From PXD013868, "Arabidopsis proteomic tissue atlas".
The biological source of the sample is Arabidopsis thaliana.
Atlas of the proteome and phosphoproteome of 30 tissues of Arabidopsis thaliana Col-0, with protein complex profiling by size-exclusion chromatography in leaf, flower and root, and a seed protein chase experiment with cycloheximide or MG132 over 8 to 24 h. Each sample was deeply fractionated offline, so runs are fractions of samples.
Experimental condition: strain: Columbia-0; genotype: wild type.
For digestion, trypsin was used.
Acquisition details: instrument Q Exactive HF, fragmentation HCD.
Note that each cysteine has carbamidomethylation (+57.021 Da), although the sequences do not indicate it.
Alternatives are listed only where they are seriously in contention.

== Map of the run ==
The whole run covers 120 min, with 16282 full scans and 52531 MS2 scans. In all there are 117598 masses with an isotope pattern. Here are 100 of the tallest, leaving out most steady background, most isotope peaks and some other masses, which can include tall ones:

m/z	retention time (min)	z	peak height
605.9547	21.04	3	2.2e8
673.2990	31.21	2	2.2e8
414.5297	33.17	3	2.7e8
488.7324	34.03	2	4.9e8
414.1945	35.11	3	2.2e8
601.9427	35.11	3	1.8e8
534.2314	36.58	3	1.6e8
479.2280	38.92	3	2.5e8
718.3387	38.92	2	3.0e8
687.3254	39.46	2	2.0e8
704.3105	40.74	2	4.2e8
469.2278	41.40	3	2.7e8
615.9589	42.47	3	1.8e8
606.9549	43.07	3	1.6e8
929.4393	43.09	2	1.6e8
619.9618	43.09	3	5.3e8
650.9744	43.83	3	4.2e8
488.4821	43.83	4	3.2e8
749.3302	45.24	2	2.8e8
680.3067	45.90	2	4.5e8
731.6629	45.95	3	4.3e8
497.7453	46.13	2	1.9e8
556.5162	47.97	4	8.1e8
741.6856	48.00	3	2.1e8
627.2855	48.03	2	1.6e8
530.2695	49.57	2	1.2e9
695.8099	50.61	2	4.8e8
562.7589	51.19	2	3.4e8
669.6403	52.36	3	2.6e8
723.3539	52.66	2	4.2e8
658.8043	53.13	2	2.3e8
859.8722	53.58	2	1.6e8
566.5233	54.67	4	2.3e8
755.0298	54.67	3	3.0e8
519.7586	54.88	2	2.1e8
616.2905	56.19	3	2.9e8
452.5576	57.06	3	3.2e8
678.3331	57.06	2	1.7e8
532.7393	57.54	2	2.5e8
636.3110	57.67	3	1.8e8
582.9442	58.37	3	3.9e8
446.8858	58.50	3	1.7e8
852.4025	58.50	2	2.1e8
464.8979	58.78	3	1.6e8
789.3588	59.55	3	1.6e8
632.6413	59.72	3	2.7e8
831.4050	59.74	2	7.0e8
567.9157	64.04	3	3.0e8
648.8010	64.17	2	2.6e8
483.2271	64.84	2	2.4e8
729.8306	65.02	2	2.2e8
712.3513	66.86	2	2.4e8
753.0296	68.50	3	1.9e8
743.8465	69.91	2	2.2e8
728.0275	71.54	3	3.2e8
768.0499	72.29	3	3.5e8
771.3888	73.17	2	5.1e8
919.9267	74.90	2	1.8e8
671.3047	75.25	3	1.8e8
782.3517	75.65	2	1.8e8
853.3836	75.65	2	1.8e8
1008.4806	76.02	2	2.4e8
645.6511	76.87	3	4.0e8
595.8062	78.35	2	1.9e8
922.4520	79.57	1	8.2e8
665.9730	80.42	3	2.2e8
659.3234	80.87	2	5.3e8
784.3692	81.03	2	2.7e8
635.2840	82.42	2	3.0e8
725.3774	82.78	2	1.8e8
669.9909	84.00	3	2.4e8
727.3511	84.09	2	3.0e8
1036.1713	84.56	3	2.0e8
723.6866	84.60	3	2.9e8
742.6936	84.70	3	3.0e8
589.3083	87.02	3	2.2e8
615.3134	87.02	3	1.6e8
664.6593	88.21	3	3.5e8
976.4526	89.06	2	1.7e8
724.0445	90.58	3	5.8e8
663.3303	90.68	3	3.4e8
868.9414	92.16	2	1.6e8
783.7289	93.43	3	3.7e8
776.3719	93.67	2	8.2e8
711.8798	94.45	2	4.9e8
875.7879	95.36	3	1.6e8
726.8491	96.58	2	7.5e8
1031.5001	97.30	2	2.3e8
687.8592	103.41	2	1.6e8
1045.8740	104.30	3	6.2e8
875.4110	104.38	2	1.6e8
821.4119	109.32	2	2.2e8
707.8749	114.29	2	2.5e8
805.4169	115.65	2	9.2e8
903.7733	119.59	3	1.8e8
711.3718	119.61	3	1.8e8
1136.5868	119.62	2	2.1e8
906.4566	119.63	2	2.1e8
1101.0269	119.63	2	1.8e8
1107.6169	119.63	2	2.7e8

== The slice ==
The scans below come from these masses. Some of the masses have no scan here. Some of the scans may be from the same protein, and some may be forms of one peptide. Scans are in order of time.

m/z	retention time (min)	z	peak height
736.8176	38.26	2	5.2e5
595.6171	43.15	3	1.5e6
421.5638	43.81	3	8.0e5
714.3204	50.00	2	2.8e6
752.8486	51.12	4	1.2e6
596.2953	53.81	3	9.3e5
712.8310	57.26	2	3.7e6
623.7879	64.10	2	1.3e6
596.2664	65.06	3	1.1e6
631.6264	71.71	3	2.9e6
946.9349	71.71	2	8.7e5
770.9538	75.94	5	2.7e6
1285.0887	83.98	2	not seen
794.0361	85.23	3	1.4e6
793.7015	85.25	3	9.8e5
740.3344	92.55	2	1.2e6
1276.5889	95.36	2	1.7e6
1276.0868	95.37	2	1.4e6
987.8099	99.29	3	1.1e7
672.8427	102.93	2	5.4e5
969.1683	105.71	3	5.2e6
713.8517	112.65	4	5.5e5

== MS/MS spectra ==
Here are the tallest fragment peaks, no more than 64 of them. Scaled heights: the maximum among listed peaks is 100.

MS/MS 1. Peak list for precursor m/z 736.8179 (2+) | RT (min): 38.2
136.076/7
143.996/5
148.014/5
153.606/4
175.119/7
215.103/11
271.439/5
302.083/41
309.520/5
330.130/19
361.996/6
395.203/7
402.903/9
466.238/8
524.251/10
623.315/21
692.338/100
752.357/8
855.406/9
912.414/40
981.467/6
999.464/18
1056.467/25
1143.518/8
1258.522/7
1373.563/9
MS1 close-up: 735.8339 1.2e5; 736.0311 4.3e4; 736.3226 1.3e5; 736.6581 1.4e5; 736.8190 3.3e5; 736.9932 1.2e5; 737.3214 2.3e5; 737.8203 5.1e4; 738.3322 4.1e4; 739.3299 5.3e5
Candidate: VDDSGSGYPEYQR (0.99)
What each peak is:
mz,ion
136.076,imm Y
175.119,y1
215.103,b2
330.130,b3
466.238,y3
692.338,y5
855.406,y6
912.414,y7
999.464,y8
1056.467,y9
1143.518,y10
1258.522,y11
1373.563,y12

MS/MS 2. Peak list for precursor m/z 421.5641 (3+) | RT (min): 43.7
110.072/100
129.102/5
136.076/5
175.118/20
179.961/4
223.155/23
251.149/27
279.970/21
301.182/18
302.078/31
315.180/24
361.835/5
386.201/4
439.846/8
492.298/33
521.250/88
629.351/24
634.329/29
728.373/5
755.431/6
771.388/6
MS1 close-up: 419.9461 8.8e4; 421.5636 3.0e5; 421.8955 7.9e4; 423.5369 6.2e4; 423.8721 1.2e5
Candidate: HLLQHIVSCR (0.99)
What each peak is:
mz,ion
110.072,imm H
175.118,y1
223.155,a2
251.149,b2
315.180,b5 2+
386.201,y6 2+
492.298,b4
521.250,y4
629.351,b5
634.329,y5
771.388,y6

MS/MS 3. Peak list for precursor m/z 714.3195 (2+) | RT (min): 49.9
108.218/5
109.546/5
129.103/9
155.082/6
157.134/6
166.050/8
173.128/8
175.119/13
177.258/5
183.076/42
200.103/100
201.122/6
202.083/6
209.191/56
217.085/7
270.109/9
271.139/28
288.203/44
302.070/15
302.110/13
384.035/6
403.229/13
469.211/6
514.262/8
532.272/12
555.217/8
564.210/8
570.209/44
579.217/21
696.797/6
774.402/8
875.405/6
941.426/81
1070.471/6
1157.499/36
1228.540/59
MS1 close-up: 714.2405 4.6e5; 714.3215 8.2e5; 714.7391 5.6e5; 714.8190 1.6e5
Candidate: AQASEPEYFEEK (0.90)
What each peak is:
mz,ion
129.103,y1-H2O
183.076,b2-NH3
200.103,b2
271.139,b3
469.211,b5-H2O
941.426,y7
1070.471,y8
1157.499,y9
1228.540,y10

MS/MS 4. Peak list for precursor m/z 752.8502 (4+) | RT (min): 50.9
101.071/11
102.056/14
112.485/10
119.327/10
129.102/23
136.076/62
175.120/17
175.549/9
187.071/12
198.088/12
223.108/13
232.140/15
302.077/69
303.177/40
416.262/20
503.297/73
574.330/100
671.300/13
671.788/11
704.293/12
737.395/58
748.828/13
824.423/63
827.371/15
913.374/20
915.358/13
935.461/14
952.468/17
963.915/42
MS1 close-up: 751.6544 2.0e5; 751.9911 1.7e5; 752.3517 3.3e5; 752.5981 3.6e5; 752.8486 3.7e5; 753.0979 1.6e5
Candidate: TALSTHREEPEDEASSGEQQSYASLAGR at M+2 (0.90)
What each peak is:
mz,ion
101.071,imm Q
102.056,imm E
136.076,imm Y
175.120,y1
187.071,internal GE
232.140,y2
303.177,y3
416.262,y4
503.297,y5
574.330,y6
737.395,y7
824.423,y8
827.371,b15 2+
935.461,y9-NH3
963.915,b18 2+

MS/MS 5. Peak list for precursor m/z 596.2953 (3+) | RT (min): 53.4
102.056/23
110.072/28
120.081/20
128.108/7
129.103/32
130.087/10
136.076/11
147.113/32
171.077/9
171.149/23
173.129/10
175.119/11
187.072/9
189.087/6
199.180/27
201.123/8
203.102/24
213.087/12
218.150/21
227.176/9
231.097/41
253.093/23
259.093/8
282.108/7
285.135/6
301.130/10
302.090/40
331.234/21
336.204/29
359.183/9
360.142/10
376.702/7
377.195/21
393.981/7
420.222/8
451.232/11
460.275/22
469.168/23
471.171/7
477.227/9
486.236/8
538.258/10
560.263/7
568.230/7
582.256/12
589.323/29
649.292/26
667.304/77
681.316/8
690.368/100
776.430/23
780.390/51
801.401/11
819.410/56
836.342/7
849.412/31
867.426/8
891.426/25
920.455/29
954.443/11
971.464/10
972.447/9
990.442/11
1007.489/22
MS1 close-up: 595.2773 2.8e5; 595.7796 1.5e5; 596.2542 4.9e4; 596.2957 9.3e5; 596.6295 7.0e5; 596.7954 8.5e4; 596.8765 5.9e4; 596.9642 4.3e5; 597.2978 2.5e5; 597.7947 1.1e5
Candidate: VVHDSELSTETEEIAK (0.99)
What each peak is:
mz,ion
102.056,imm E
110.072,imm H
129.103,y1-H2O
130.087,y1-NH3
147.113,y1
171.077,internal ST-H2O
171.149,a2
189.087,internal ST
201.123,y2-NH3
203.102,internal TE-CO
213.087,internal TE-H2O
218.150,y2
231.097,internal TE
253.093,internal HD
259.093,internal EE
331.234,y3
336.204,b3
360.142,internal ETE
451.232,b4
460.275,y4
469.168,internal HDSE
538.258,b5
589.323,y5
649.292,b6-H2O
667.304,b6
690.368,y6
780.390,b7
801.401,y7-H2O
819.410,y7
849.412,b8-H2O
867.426,b8
920.455,y8
1007.489,y9

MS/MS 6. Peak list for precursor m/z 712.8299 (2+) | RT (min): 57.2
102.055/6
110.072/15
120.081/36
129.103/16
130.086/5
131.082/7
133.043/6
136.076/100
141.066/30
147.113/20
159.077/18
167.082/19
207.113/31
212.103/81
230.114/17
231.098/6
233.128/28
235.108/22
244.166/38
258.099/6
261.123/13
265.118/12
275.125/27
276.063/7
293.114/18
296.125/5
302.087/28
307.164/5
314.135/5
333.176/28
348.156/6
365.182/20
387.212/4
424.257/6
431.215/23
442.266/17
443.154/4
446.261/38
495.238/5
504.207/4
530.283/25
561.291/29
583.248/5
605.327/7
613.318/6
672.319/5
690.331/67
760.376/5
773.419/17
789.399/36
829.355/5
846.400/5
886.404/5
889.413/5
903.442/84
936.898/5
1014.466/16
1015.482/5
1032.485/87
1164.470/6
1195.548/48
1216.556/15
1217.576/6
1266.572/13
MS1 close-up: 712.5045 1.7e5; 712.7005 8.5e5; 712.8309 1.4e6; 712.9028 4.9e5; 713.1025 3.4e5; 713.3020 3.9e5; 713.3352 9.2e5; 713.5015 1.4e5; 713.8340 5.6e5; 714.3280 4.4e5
Candidate: GTAYENVEDLGEK (0.99)
What each peak is:
mz,ion
102.055,imm E
129.103,y1-H2O
130.086,y1-NH3
131.082,a2
136.076,imm Y
141.066,b2-H2O
147.113,y1
159.077,b2
207.113,internal AY-CO
212.103,b3-H2O
230.114,b3
235.108,internal AY
265.118,internal YE-CO
293.114,internal YE
333.176,y3
446.261,y4
504.207,b5-H2O
561.291,y5
672.319,y6-H2O
690.331,y6
789.399,y7
903.442,y8
1014.466,y9-H2O
1032.485,y9
1195.548,y10

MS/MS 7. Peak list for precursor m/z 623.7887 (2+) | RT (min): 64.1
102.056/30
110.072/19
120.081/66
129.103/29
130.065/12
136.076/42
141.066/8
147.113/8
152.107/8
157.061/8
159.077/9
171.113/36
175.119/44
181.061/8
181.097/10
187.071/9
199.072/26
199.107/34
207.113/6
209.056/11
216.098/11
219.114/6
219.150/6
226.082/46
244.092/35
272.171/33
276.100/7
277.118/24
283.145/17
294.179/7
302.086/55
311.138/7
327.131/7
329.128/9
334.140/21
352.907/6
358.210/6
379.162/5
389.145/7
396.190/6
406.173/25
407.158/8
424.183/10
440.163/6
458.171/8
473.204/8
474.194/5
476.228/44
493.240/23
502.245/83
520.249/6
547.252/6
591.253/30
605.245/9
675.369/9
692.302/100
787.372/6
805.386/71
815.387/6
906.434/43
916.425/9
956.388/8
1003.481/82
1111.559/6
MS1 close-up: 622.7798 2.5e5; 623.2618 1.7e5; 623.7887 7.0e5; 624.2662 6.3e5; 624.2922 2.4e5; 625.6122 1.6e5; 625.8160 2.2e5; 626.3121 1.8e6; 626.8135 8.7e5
Candidate: ENPTLTDWDR (0.99)
What each peak is:
mz,ion
102.056,a1
171.113,internal PT-CO
175.119,y1
181.097,internal PT-H2O
199.107,internal PT
216.098,a2
226.082,b2-H2O
244.092,b2
424.183,b4-H2O
476.228,y3
493.240,y8-H2O 2+
502.245,y8 2+
591.253,y4
692.302,y5
787.372,y6-H2O
805.386,y6
906.434,y7
1003.481,y8

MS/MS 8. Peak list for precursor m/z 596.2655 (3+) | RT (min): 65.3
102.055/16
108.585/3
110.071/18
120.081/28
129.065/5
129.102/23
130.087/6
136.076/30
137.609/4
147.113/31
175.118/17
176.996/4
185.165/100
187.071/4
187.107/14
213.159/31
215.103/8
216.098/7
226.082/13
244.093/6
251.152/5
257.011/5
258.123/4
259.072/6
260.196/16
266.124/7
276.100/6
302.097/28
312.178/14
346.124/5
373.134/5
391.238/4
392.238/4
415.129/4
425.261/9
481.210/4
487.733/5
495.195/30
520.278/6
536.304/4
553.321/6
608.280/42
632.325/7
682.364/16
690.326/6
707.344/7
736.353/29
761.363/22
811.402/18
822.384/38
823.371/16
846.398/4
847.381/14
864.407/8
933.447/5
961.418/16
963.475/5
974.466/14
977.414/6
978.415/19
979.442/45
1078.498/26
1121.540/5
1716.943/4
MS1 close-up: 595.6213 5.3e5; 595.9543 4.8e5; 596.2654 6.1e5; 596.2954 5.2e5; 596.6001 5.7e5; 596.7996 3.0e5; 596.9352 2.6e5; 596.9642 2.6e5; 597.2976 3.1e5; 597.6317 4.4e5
Candidate: NEM[Oxidation]QFFYEEQLHR (0.99)
What each peak is:
mz,ion
102.055,imm E
110.071,imm H
120.081,imm F
136.076,imm Y
175.118,y1
216.098,a2
226.082,b2-H2O
244.093,b2
312.178,y2
425.261,y3
487.733,y7 2+
553.321,y4
682.364,y5
690.326,y10-NH3 2+
811.402,y6
974.466,y7
1121.540,y8
Further peaks fit a co-eluting peptide: HQNDLVDVQSEEMLK (3+, m/z 595.62): y1 147.113, y2 260.196, b2 266.124, y3 391.238, b4 495.195, y4 520.278, b5 608.280, b6 707.344, y6 736.353, y7 864.407, y8 963.475

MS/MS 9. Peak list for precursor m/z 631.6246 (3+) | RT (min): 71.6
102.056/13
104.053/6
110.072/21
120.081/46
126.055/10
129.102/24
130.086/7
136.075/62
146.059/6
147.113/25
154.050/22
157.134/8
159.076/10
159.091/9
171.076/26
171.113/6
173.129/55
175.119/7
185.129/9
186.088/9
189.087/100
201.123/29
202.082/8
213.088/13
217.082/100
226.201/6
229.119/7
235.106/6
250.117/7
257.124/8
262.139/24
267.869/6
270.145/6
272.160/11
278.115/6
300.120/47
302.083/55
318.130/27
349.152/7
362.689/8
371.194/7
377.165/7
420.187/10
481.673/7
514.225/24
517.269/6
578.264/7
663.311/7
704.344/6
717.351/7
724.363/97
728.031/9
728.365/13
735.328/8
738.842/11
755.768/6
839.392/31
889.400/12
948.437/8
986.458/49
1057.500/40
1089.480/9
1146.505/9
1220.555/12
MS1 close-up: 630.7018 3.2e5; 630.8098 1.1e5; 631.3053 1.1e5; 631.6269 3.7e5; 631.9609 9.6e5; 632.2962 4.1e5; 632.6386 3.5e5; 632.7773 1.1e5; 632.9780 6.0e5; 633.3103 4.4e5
Candidate: SETVAANYAFDPLHDDK (0.99)
What each peak is:
mz,ion
102.056,imm E
110.072,imm H
120.081,imm F
129.102,y1-H2O
130.086,y1-NH3
136.075,imm Y
147.113,y1
171.113,internal VA
173.129,internal TV-CO
186.088,internal AN
189.087,y3 2+
201.123,internal TV
213.088,internal DP
217.082,b2
235.106,internal YA
250.117,internal NY-CO
257.124,internal AAN
262.139,y2
272.160,internal TVA
278.115,internal NY
300.120,b3-H2O
318.130,b3
349.152,internal ANY
362.689,y6 2+
377.165,y3
420.187,internal AANY
514.225,y4
724.363,y6
738.842,y13 2+
839.392,y7
889.400,b9-H2O
986.458,y8
1057.500,y9
1220.555,y10

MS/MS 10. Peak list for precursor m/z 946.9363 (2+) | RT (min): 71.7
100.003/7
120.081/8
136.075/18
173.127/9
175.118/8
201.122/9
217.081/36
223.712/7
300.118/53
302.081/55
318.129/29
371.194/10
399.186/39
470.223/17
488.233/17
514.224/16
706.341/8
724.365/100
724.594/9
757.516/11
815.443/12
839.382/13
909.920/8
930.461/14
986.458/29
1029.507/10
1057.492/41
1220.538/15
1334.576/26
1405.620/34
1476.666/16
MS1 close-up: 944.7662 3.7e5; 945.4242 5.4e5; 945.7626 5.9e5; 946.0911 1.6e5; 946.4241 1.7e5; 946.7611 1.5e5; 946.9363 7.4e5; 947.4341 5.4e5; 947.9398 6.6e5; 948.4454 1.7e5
Same neutral mass as scan 9, at another charge and at about the same time. Shared peaks include that scan's b2, b3, y4, y6, y7, y8, y9 and y10.
Candidate: SETVAANYAFDPLHDDK (0.99)
What each peak is:
mz,ion
120.081,imm F
136.075,imm Y
173.127,internal TV-CO
201.122,internal TV
217.081,b2
300.118,b3-H2O
318.129,b3
399.186,b4-H2O
470.223,b5-H2O
488.233,b5
514.224,y4
706.341,y6-H2O
724.365,y6
839.382,y7
986.458,y8
1057.492,y9
1220.538,y10
1334.576,y11
1405.620,y12
1476.666,y13

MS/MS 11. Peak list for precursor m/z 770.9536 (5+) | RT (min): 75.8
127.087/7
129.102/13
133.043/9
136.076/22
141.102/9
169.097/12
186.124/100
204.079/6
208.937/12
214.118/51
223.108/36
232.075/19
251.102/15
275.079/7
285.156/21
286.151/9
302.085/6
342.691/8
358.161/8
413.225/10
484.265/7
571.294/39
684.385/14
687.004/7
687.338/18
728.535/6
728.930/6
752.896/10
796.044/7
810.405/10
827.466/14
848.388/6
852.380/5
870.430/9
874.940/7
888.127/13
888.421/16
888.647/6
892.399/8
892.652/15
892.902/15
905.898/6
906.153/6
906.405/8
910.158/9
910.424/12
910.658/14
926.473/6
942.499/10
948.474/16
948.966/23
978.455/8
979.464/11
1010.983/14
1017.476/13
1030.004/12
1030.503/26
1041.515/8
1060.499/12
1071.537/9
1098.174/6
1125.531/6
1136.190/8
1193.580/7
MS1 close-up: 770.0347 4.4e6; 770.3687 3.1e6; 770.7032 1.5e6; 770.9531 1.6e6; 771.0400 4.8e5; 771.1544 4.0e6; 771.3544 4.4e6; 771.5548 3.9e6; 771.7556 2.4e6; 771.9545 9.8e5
Candidate: NVACNNQDCLYLHEVGSQEDSFTKDEIISAHTR (0.99)
What each peak is:
mz,ion
133.043,imm C(cam)
136.076,imm Y
186.124,a2
204.079,internal AC-CO
214.118,b2
232.075,internal AC
275.079,internal CN
285.156,b3
286.151,y5 2+
342.691,y6 2+
358.161,internal DEI
413.225,y3
484.265,y4
571.294,y5
684.385,y6
752.896,y13 2+
796.044,y21 3+
810.405,y14 2+
874.940,y15 2+
1010.983,y18 2+
1017.476,y26 3+
1041.515,y9
1060.499,y19 2+
1098.174,y28 3+
1136.190,y29 3+
1193.580,y21 2+

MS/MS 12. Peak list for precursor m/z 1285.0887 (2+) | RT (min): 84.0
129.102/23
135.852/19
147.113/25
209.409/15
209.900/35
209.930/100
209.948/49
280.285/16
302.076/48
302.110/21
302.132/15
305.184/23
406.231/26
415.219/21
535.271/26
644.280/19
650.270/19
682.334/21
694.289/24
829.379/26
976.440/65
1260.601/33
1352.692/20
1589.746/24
Candidate: VTAEDAQTYAQENGLFFM[Oxidation]ETSAK at M+2 (0.85)
What each peak is:
mz,ion
129.102,y1-H2O
147.113,y1
305.184,y3
406.231,y4
535.271,y5
829.379,y7
976.440,y8
1260.601,y11

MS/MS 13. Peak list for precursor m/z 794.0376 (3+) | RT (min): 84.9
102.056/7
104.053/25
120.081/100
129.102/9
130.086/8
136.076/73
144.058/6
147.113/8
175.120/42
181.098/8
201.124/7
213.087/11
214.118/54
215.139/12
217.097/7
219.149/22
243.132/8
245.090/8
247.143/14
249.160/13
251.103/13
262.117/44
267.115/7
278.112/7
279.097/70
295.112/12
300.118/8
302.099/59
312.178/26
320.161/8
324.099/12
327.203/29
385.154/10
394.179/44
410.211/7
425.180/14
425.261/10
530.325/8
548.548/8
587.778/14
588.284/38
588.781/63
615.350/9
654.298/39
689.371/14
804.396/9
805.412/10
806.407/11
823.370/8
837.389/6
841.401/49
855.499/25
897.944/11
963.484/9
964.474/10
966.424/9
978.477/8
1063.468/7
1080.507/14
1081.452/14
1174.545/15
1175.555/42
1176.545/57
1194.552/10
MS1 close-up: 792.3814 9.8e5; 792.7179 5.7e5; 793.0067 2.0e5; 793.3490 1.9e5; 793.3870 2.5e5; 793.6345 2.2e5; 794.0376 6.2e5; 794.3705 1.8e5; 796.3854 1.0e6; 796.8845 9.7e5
Candidate: FNYCLPYINNPYKVDDSEK at M+1 (0.90)
What each peak is:
mz,ion
102.056,imm E
120.081,imm F
129.102,y1-H2O
130.086,y1-NH3
136.076,imm Y
147.113,y1
245.090,b2-NH3
262.117,b2
425.180,b3
588.781,y10-H2O 2+
841.401,y14 2+
897.944,y15 2+
966.424,y8-NH3
1080.507,y9
1176.545,y10-H2O
1194.552,y10

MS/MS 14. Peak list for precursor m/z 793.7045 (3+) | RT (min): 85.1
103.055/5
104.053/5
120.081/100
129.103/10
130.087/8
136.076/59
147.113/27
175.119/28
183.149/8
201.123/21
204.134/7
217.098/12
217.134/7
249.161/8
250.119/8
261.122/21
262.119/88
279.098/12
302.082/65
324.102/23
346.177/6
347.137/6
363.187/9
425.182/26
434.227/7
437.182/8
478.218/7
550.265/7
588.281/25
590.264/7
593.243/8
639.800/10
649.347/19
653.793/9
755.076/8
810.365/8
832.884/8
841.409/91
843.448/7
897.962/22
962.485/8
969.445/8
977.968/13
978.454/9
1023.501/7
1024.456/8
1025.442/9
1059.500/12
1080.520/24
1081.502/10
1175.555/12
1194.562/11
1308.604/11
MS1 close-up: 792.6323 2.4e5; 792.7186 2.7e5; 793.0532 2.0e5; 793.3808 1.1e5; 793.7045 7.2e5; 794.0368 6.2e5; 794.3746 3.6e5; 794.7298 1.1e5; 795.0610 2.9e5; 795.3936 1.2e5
Candidate: FNYCLPYINNPYKVDDSEK (0.99)
What each peak is:
mz,ion
120.081,imm F
129.103,y1-H2O
130.087,y1-NH3
136.076,imm Y
147.113,y1
261.122,internal PY
262.119,b2
324.102,internal YC
363.187,y3
425.182,b3
478.218,y4
593.243,y5
832.884,y14-NH3 2+
841.409,y14 2+
897.962,y15 2+
969.445,y16-NH3 2+
977.968,y16 2+
1059.500,y17 2+
1080.520,y9
1194.562,y10
1308.604,y11

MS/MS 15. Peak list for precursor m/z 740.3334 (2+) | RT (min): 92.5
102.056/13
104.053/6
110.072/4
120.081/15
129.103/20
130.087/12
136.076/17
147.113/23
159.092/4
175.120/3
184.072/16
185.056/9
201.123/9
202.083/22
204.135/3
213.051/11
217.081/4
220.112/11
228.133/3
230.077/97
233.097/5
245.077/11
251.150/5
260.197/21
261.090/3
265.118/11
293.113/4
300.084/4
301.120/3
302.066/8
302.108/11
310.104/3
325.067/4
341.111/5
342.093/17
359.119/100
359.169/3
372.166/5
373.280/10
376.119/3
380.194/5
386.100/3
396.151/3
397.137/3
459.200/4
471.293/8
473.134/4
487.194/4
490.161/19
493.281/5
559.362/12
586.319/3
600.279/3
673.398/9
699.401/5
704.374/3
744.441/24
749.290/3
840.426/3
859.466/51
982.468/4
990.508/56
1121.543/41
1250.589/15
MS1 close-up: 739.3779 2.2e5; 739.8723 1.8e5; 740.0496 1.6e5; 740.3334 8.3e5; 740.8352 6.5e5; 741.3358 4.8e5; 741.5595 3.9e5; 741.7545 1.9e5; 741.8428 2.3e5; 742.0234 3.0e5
Candidate: NDEMMDANWILK (0.99)
What each peak is:
mz,ion
102.056,imm E
104.053,imm M
129.103,y1-H2O
130.087,y1-NH3
147.113,y1
159.092,imm W
202.083,a2
213.051,b2-NH3
217.081,internal DE-CO
230.077,b2
233.097,internal EM-CO
245.077,internal DE
260.197,y2
261.090,internal EM
341.111,b3-H2O
342.093,b3-NH3
359.119,b3
372.166,internal ANW
373.280,y3
376.119,internal DEM
473.134,b4-NH3
487.194,internal DANW
490.161,b4
559.362,y4
673.398,y5
744.441,y6
859.466,y7
990.508,y8
1121.543,y9
1250.589,y10

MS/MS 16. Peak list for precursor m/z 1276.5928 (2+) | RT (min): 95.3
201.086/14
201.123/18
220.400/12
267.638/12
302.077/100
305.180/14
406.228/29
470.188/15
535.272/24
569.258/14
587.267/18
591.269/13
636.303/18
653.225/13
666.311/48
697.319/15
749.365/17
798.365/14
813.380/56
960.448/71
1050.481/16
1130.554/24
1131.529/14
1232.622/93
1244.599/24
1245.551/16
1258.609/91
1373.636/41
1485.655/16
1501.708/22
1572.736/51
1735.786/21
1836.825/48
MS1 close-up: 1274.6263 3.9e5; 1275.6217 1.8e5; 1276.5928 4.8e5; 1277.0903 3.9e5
Candidate: VTAEDAQTYAQENGLFFMETSAK at M+1 (0.99)
What each peak is:
mz,ion
201.086,internal AE
201.123,b2
305.180,y3
406.228,y4
535.272,y5
569.258,b6-H2O
587.267,b6
666.311,y6
697.319,b7-H2O
798.365,b8-H2O
813.380,y7
960.448,y8
1050.481,b10
1130.554,y10
1244.599,y11
1373.636,y12
1501.708,y13
1572.736,y14
1735.786,y15
1836.825,y16

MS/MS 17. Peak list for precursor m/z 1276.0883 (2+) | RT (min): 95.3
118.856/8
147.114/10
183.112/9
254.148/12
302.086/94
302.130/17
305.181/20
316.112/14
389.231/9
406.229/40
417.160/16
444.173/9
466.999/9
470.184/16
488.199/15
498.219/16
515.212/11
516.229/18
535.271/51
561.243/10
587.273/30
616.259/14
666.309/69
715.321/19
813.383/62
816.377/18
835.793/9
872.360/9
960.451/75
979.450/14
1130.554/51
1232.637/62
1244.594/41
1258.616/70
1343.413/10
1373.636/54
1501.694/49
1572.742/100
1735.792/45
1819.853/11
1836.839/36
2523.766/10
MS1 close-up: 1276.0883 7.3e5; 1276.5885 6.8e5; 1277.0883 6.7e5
Candidate: VTAEDAQTYAQENGLFFMETSAK (0.99)
What each peak is:
mz,ion
147.114,y1
183.112,b2-H2O
254.148,b3-H2O
305.181,y3
316.112,internal AED
406.229,y4
417.160,internal TAED
444.173,internal EDAQ
498.219,b5-H2O
516.229,b5
535.271,y5
587.273,b6
666.309,y6
715.321,b7
813.383,y7
816.377,b8
960.451,y8
979.450,b9
1130.554,y10
1244.594,y11
1373.636,y12
1501.694,y13
1572.742,y14
1735.792,y15
1836.839,y16

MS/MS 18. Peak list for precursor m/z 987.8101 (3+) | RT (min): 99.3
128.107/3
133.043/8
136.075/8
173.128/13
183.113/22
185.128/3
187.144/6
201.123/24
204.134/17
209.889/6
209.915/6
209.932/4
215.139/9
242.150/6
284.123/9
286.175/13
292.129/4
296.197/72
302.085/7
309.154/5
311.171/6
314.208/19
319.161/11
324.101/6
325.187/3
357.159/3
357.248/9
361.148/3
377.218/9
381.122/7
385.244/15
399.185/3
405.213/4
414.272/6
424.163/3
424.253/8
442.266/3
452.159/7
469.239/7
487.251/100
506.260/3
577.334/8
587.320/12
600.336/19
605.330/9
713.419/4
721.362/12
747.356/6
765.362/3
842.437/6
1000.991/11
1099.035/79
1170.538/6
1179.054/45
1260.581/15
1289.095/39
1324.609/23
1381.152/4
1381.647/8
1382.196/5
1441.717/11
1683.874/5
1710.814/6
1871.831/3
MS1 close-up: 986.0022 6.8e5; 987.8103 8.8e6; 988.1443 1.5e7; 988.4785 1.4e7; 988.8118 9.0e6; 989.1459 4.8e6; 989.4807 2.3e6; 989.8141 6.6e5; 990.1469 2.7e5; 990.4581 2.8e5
Candidate: VTLAGYCPVSDDLEPCRWEILPADGK (0.99)
What each peak is:
mz,ion
133.043,imm C(cam)
136.075,imm Y
173.128,a2
183.113,b2-H2O
185.128,internal LA
187.144,internal TL-CO
201.123,b2
204.134,y2
215.139,internal TL
242.150,internal LAG
284.123,internal PAD
286.175,internal TLA
292.129,internal AGY
296.197,b3-H2O
314.208,b3
319.161,y3
324.101,internal YC
357.159,internal CPV
357.248,a4
381.122,internal GYC
385.244,b4
399.185,internal PVSD
405.213,internal LAGY
414.272,a5
424.253,b5-H2O
442.266,b5
452.159,internal AGYC
469.239,y5-H2O
487.251,y5
506.260,y9-NH3 2+
577.334,a6
587.320,b6-H2O
600.336,y6
605.330,b6
713.419,y7
721.362,y12 2+
747.356,b7-H2O
765.362,b7
842.437,y14 2+
1099.035,y19 2+
1170.538,y20-NH3 2+
1179.054,y20 2+
1260.581,y21 2+
1289.095,y22 2+
1324.609,y23 2+
1381.152,y24 2+
1381.647,y24 2+ 13C
1441.717,y12

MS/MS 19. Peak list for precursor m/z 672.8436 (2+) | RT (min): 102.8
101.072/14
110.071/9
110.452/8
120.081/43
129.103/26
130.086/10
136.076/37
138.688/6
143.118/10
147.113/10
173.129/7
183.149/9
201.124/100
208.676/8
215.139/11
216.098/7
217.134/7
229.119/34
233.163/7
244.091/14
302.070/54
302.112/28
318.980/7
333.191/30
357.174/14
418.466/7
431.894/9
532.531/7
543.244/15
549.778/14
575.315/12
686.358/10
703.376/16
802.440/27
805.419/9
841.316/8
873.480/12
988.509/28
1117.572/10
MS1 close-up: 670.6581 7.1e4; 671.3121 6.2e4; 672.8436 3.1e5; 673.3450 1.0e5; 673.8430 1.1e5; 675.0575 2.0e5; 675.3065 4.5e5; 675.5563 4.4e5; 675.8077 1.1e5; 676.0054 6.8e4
Candidate: DLQDAVQELWK (0.99)
What each peak is:
mz,ion
101.072,imm Q
129.103,y1-H2O
130.086,y1-NH3
147.113,y1
201.124,a2
216.098,internal QD-CO
229.119,b2
244.091,internal QD
333.191,y2
357.174,b3
543.244,b5
549.778,y9-H2O 2+
575.315,y4
686.358,y5-NH3
703.376,y5
802.440,y6
873.480,y7
988.509,y8

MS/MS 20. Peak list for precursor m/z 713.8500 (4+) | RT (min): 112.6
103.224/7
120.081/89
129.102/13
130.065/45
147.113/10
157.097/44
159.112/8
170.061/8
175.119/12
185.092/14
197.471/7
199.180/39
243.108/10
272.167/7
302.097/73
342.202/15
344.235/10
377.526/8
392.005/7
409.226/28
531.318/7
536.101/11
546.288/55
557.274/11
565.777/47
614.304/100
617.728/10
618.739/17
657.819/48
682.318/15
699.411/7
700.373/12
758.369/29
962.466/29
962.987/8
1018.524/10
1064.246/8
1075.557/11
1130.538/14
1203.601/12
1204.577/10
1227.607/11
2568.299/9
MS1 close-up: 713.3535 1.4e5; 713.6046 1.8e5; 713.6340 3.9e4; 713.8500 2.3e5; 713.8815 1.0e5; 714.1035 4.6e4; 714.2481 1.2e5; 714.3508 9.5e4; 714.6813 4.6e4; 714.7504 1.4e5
Candidate: LLDPFLM[Oxidation]LDEFSVSPPAGFPDHPHR at M+2 (0.90)
What each peak is:
mz,ion
120.081,imm F
157.097,internal SP-CO
175.119,y1
185.092,internal SP
199.180,a2
342.202,b3
377.526,y10 3+
409.226,y3
546.288,y4
557.274,y10-NH3 2+
565.777,y10 2+
614.304,y11 2+
657.819,y12 2+
699.411,b6
758.369,y6
962.466,y8
1130.538,y10
1203.601,b10
1227.607,y11

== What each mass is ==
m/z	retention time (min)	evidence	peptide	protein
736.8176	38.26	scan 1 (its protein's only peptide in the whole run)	VDDSGSGYPEYQR	IRE4 (rests on one peptide)
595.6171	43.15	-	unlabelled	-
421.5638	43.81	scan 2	HLLQHIVSCR	Homoserine dehydrogenase (F4K6Y9)
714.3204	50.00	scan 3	AQASEPEYFEEK	Uncharacterized protein (Q9LV86)
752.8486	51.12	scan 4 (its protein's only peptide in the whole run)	TALSTHREEPEDEASSGEQQSYASLAGR at M+2	APUM5 (rests on one peptide)
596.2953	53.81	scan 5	VVHDSELSTETEEIAK	Homoserine dehydrogenase (F4K6Y9)
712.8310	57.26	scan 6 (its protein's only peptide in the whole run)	GTAYENVEDLGEK	CuAOgamma2 (rests on one peptide)
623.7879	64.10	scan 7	ENPTLTDWDR	B''BETA (or a close relative)
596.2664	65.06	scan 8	NEM[Oxidation]QFFYEEQLHR	B''BETA (or a close relative)
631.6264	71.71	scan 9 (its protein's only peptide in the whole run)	SETVAANYAFDPLHDDK	THO7A (rests on one peptide)
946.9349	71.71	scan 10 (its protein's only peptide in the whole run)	SETVAANYAFDPLHDDK	THO7A (rests on one peptide)
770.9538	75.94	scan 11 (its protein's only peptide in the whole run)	NVACNNQDCLYLHEVGSQEDSFTKDEIISAHTR	Uncharacterized protein (A0A654FD35) (rests on one peptide)
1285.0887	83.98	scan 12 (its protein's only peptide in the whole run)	VTAEDAQTYAQENGLFFM[Oxidation]ETSAK at M+2	RABF2B (rests on one peptide)
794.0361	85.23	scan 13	FNYCLPYINNPYKVDDSEK at M+1	Uncharacterized protein (Q9LV86)
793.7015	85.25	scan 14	FNYCLPYINNPYKVDDSEK	Uncharacterized protein (Q9LV86)
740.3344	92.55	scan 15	NDEMMDANWILK	PHD finger family protein (Q0WKW1)
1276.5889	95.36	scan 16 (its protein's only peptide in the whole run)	VTAEDAQTYAQENGLFFMETSAK at M+1	RABF2B (rests on one peptide)
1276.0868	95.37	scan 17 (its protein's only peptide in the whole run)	VTAEDAQTYAQENGLFFMETSAK	RABF2B (rests on one peptide)
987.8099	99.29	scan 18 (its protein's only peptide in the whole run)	VTLAGYCPVSDDLEPCRWEILPADGK	hypothetical protein (A0A7G2EYR4) (rests on one peptide)
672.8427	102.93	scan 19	DLQDAVQELWK	PHD finger family protein (Q0WKW1)
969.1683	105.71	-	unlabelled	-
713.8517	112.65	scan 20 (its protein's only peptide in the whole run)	LLDPFLM[Oxidation]LDEFSVSPPAGFPDHPHR at M+2	PRN2 (rests on one peptide)

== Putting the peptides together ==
- Scans 2 and 5: 2 peptides of Homoserine dehydrogenase (At5g21060, F4K6Y9). These scans cover residues 17-26 and 89-104 of its 378 residues.
- Scans 3, 13 and 14: 2 peptides of Uncharacterized protein (Q9LV86). These scans cover residues 172-183 and 334-352 of its 487 residues.
- Scans 7 and 8: 2 peptides of Serine/threonine protein phosphatase 2A regulatory subunit B''beta (B''BETA, Q5QIT3). These scans cover residues 410-422 and 492-501 of its 536 residues. Each could also come from a close relative.
- Scans 15 and 19: 2 peptides of PHD finger family protein (At3g08020, Q0WKW1). These scans cover residues 348-358 and 702-713 of its 779 residues.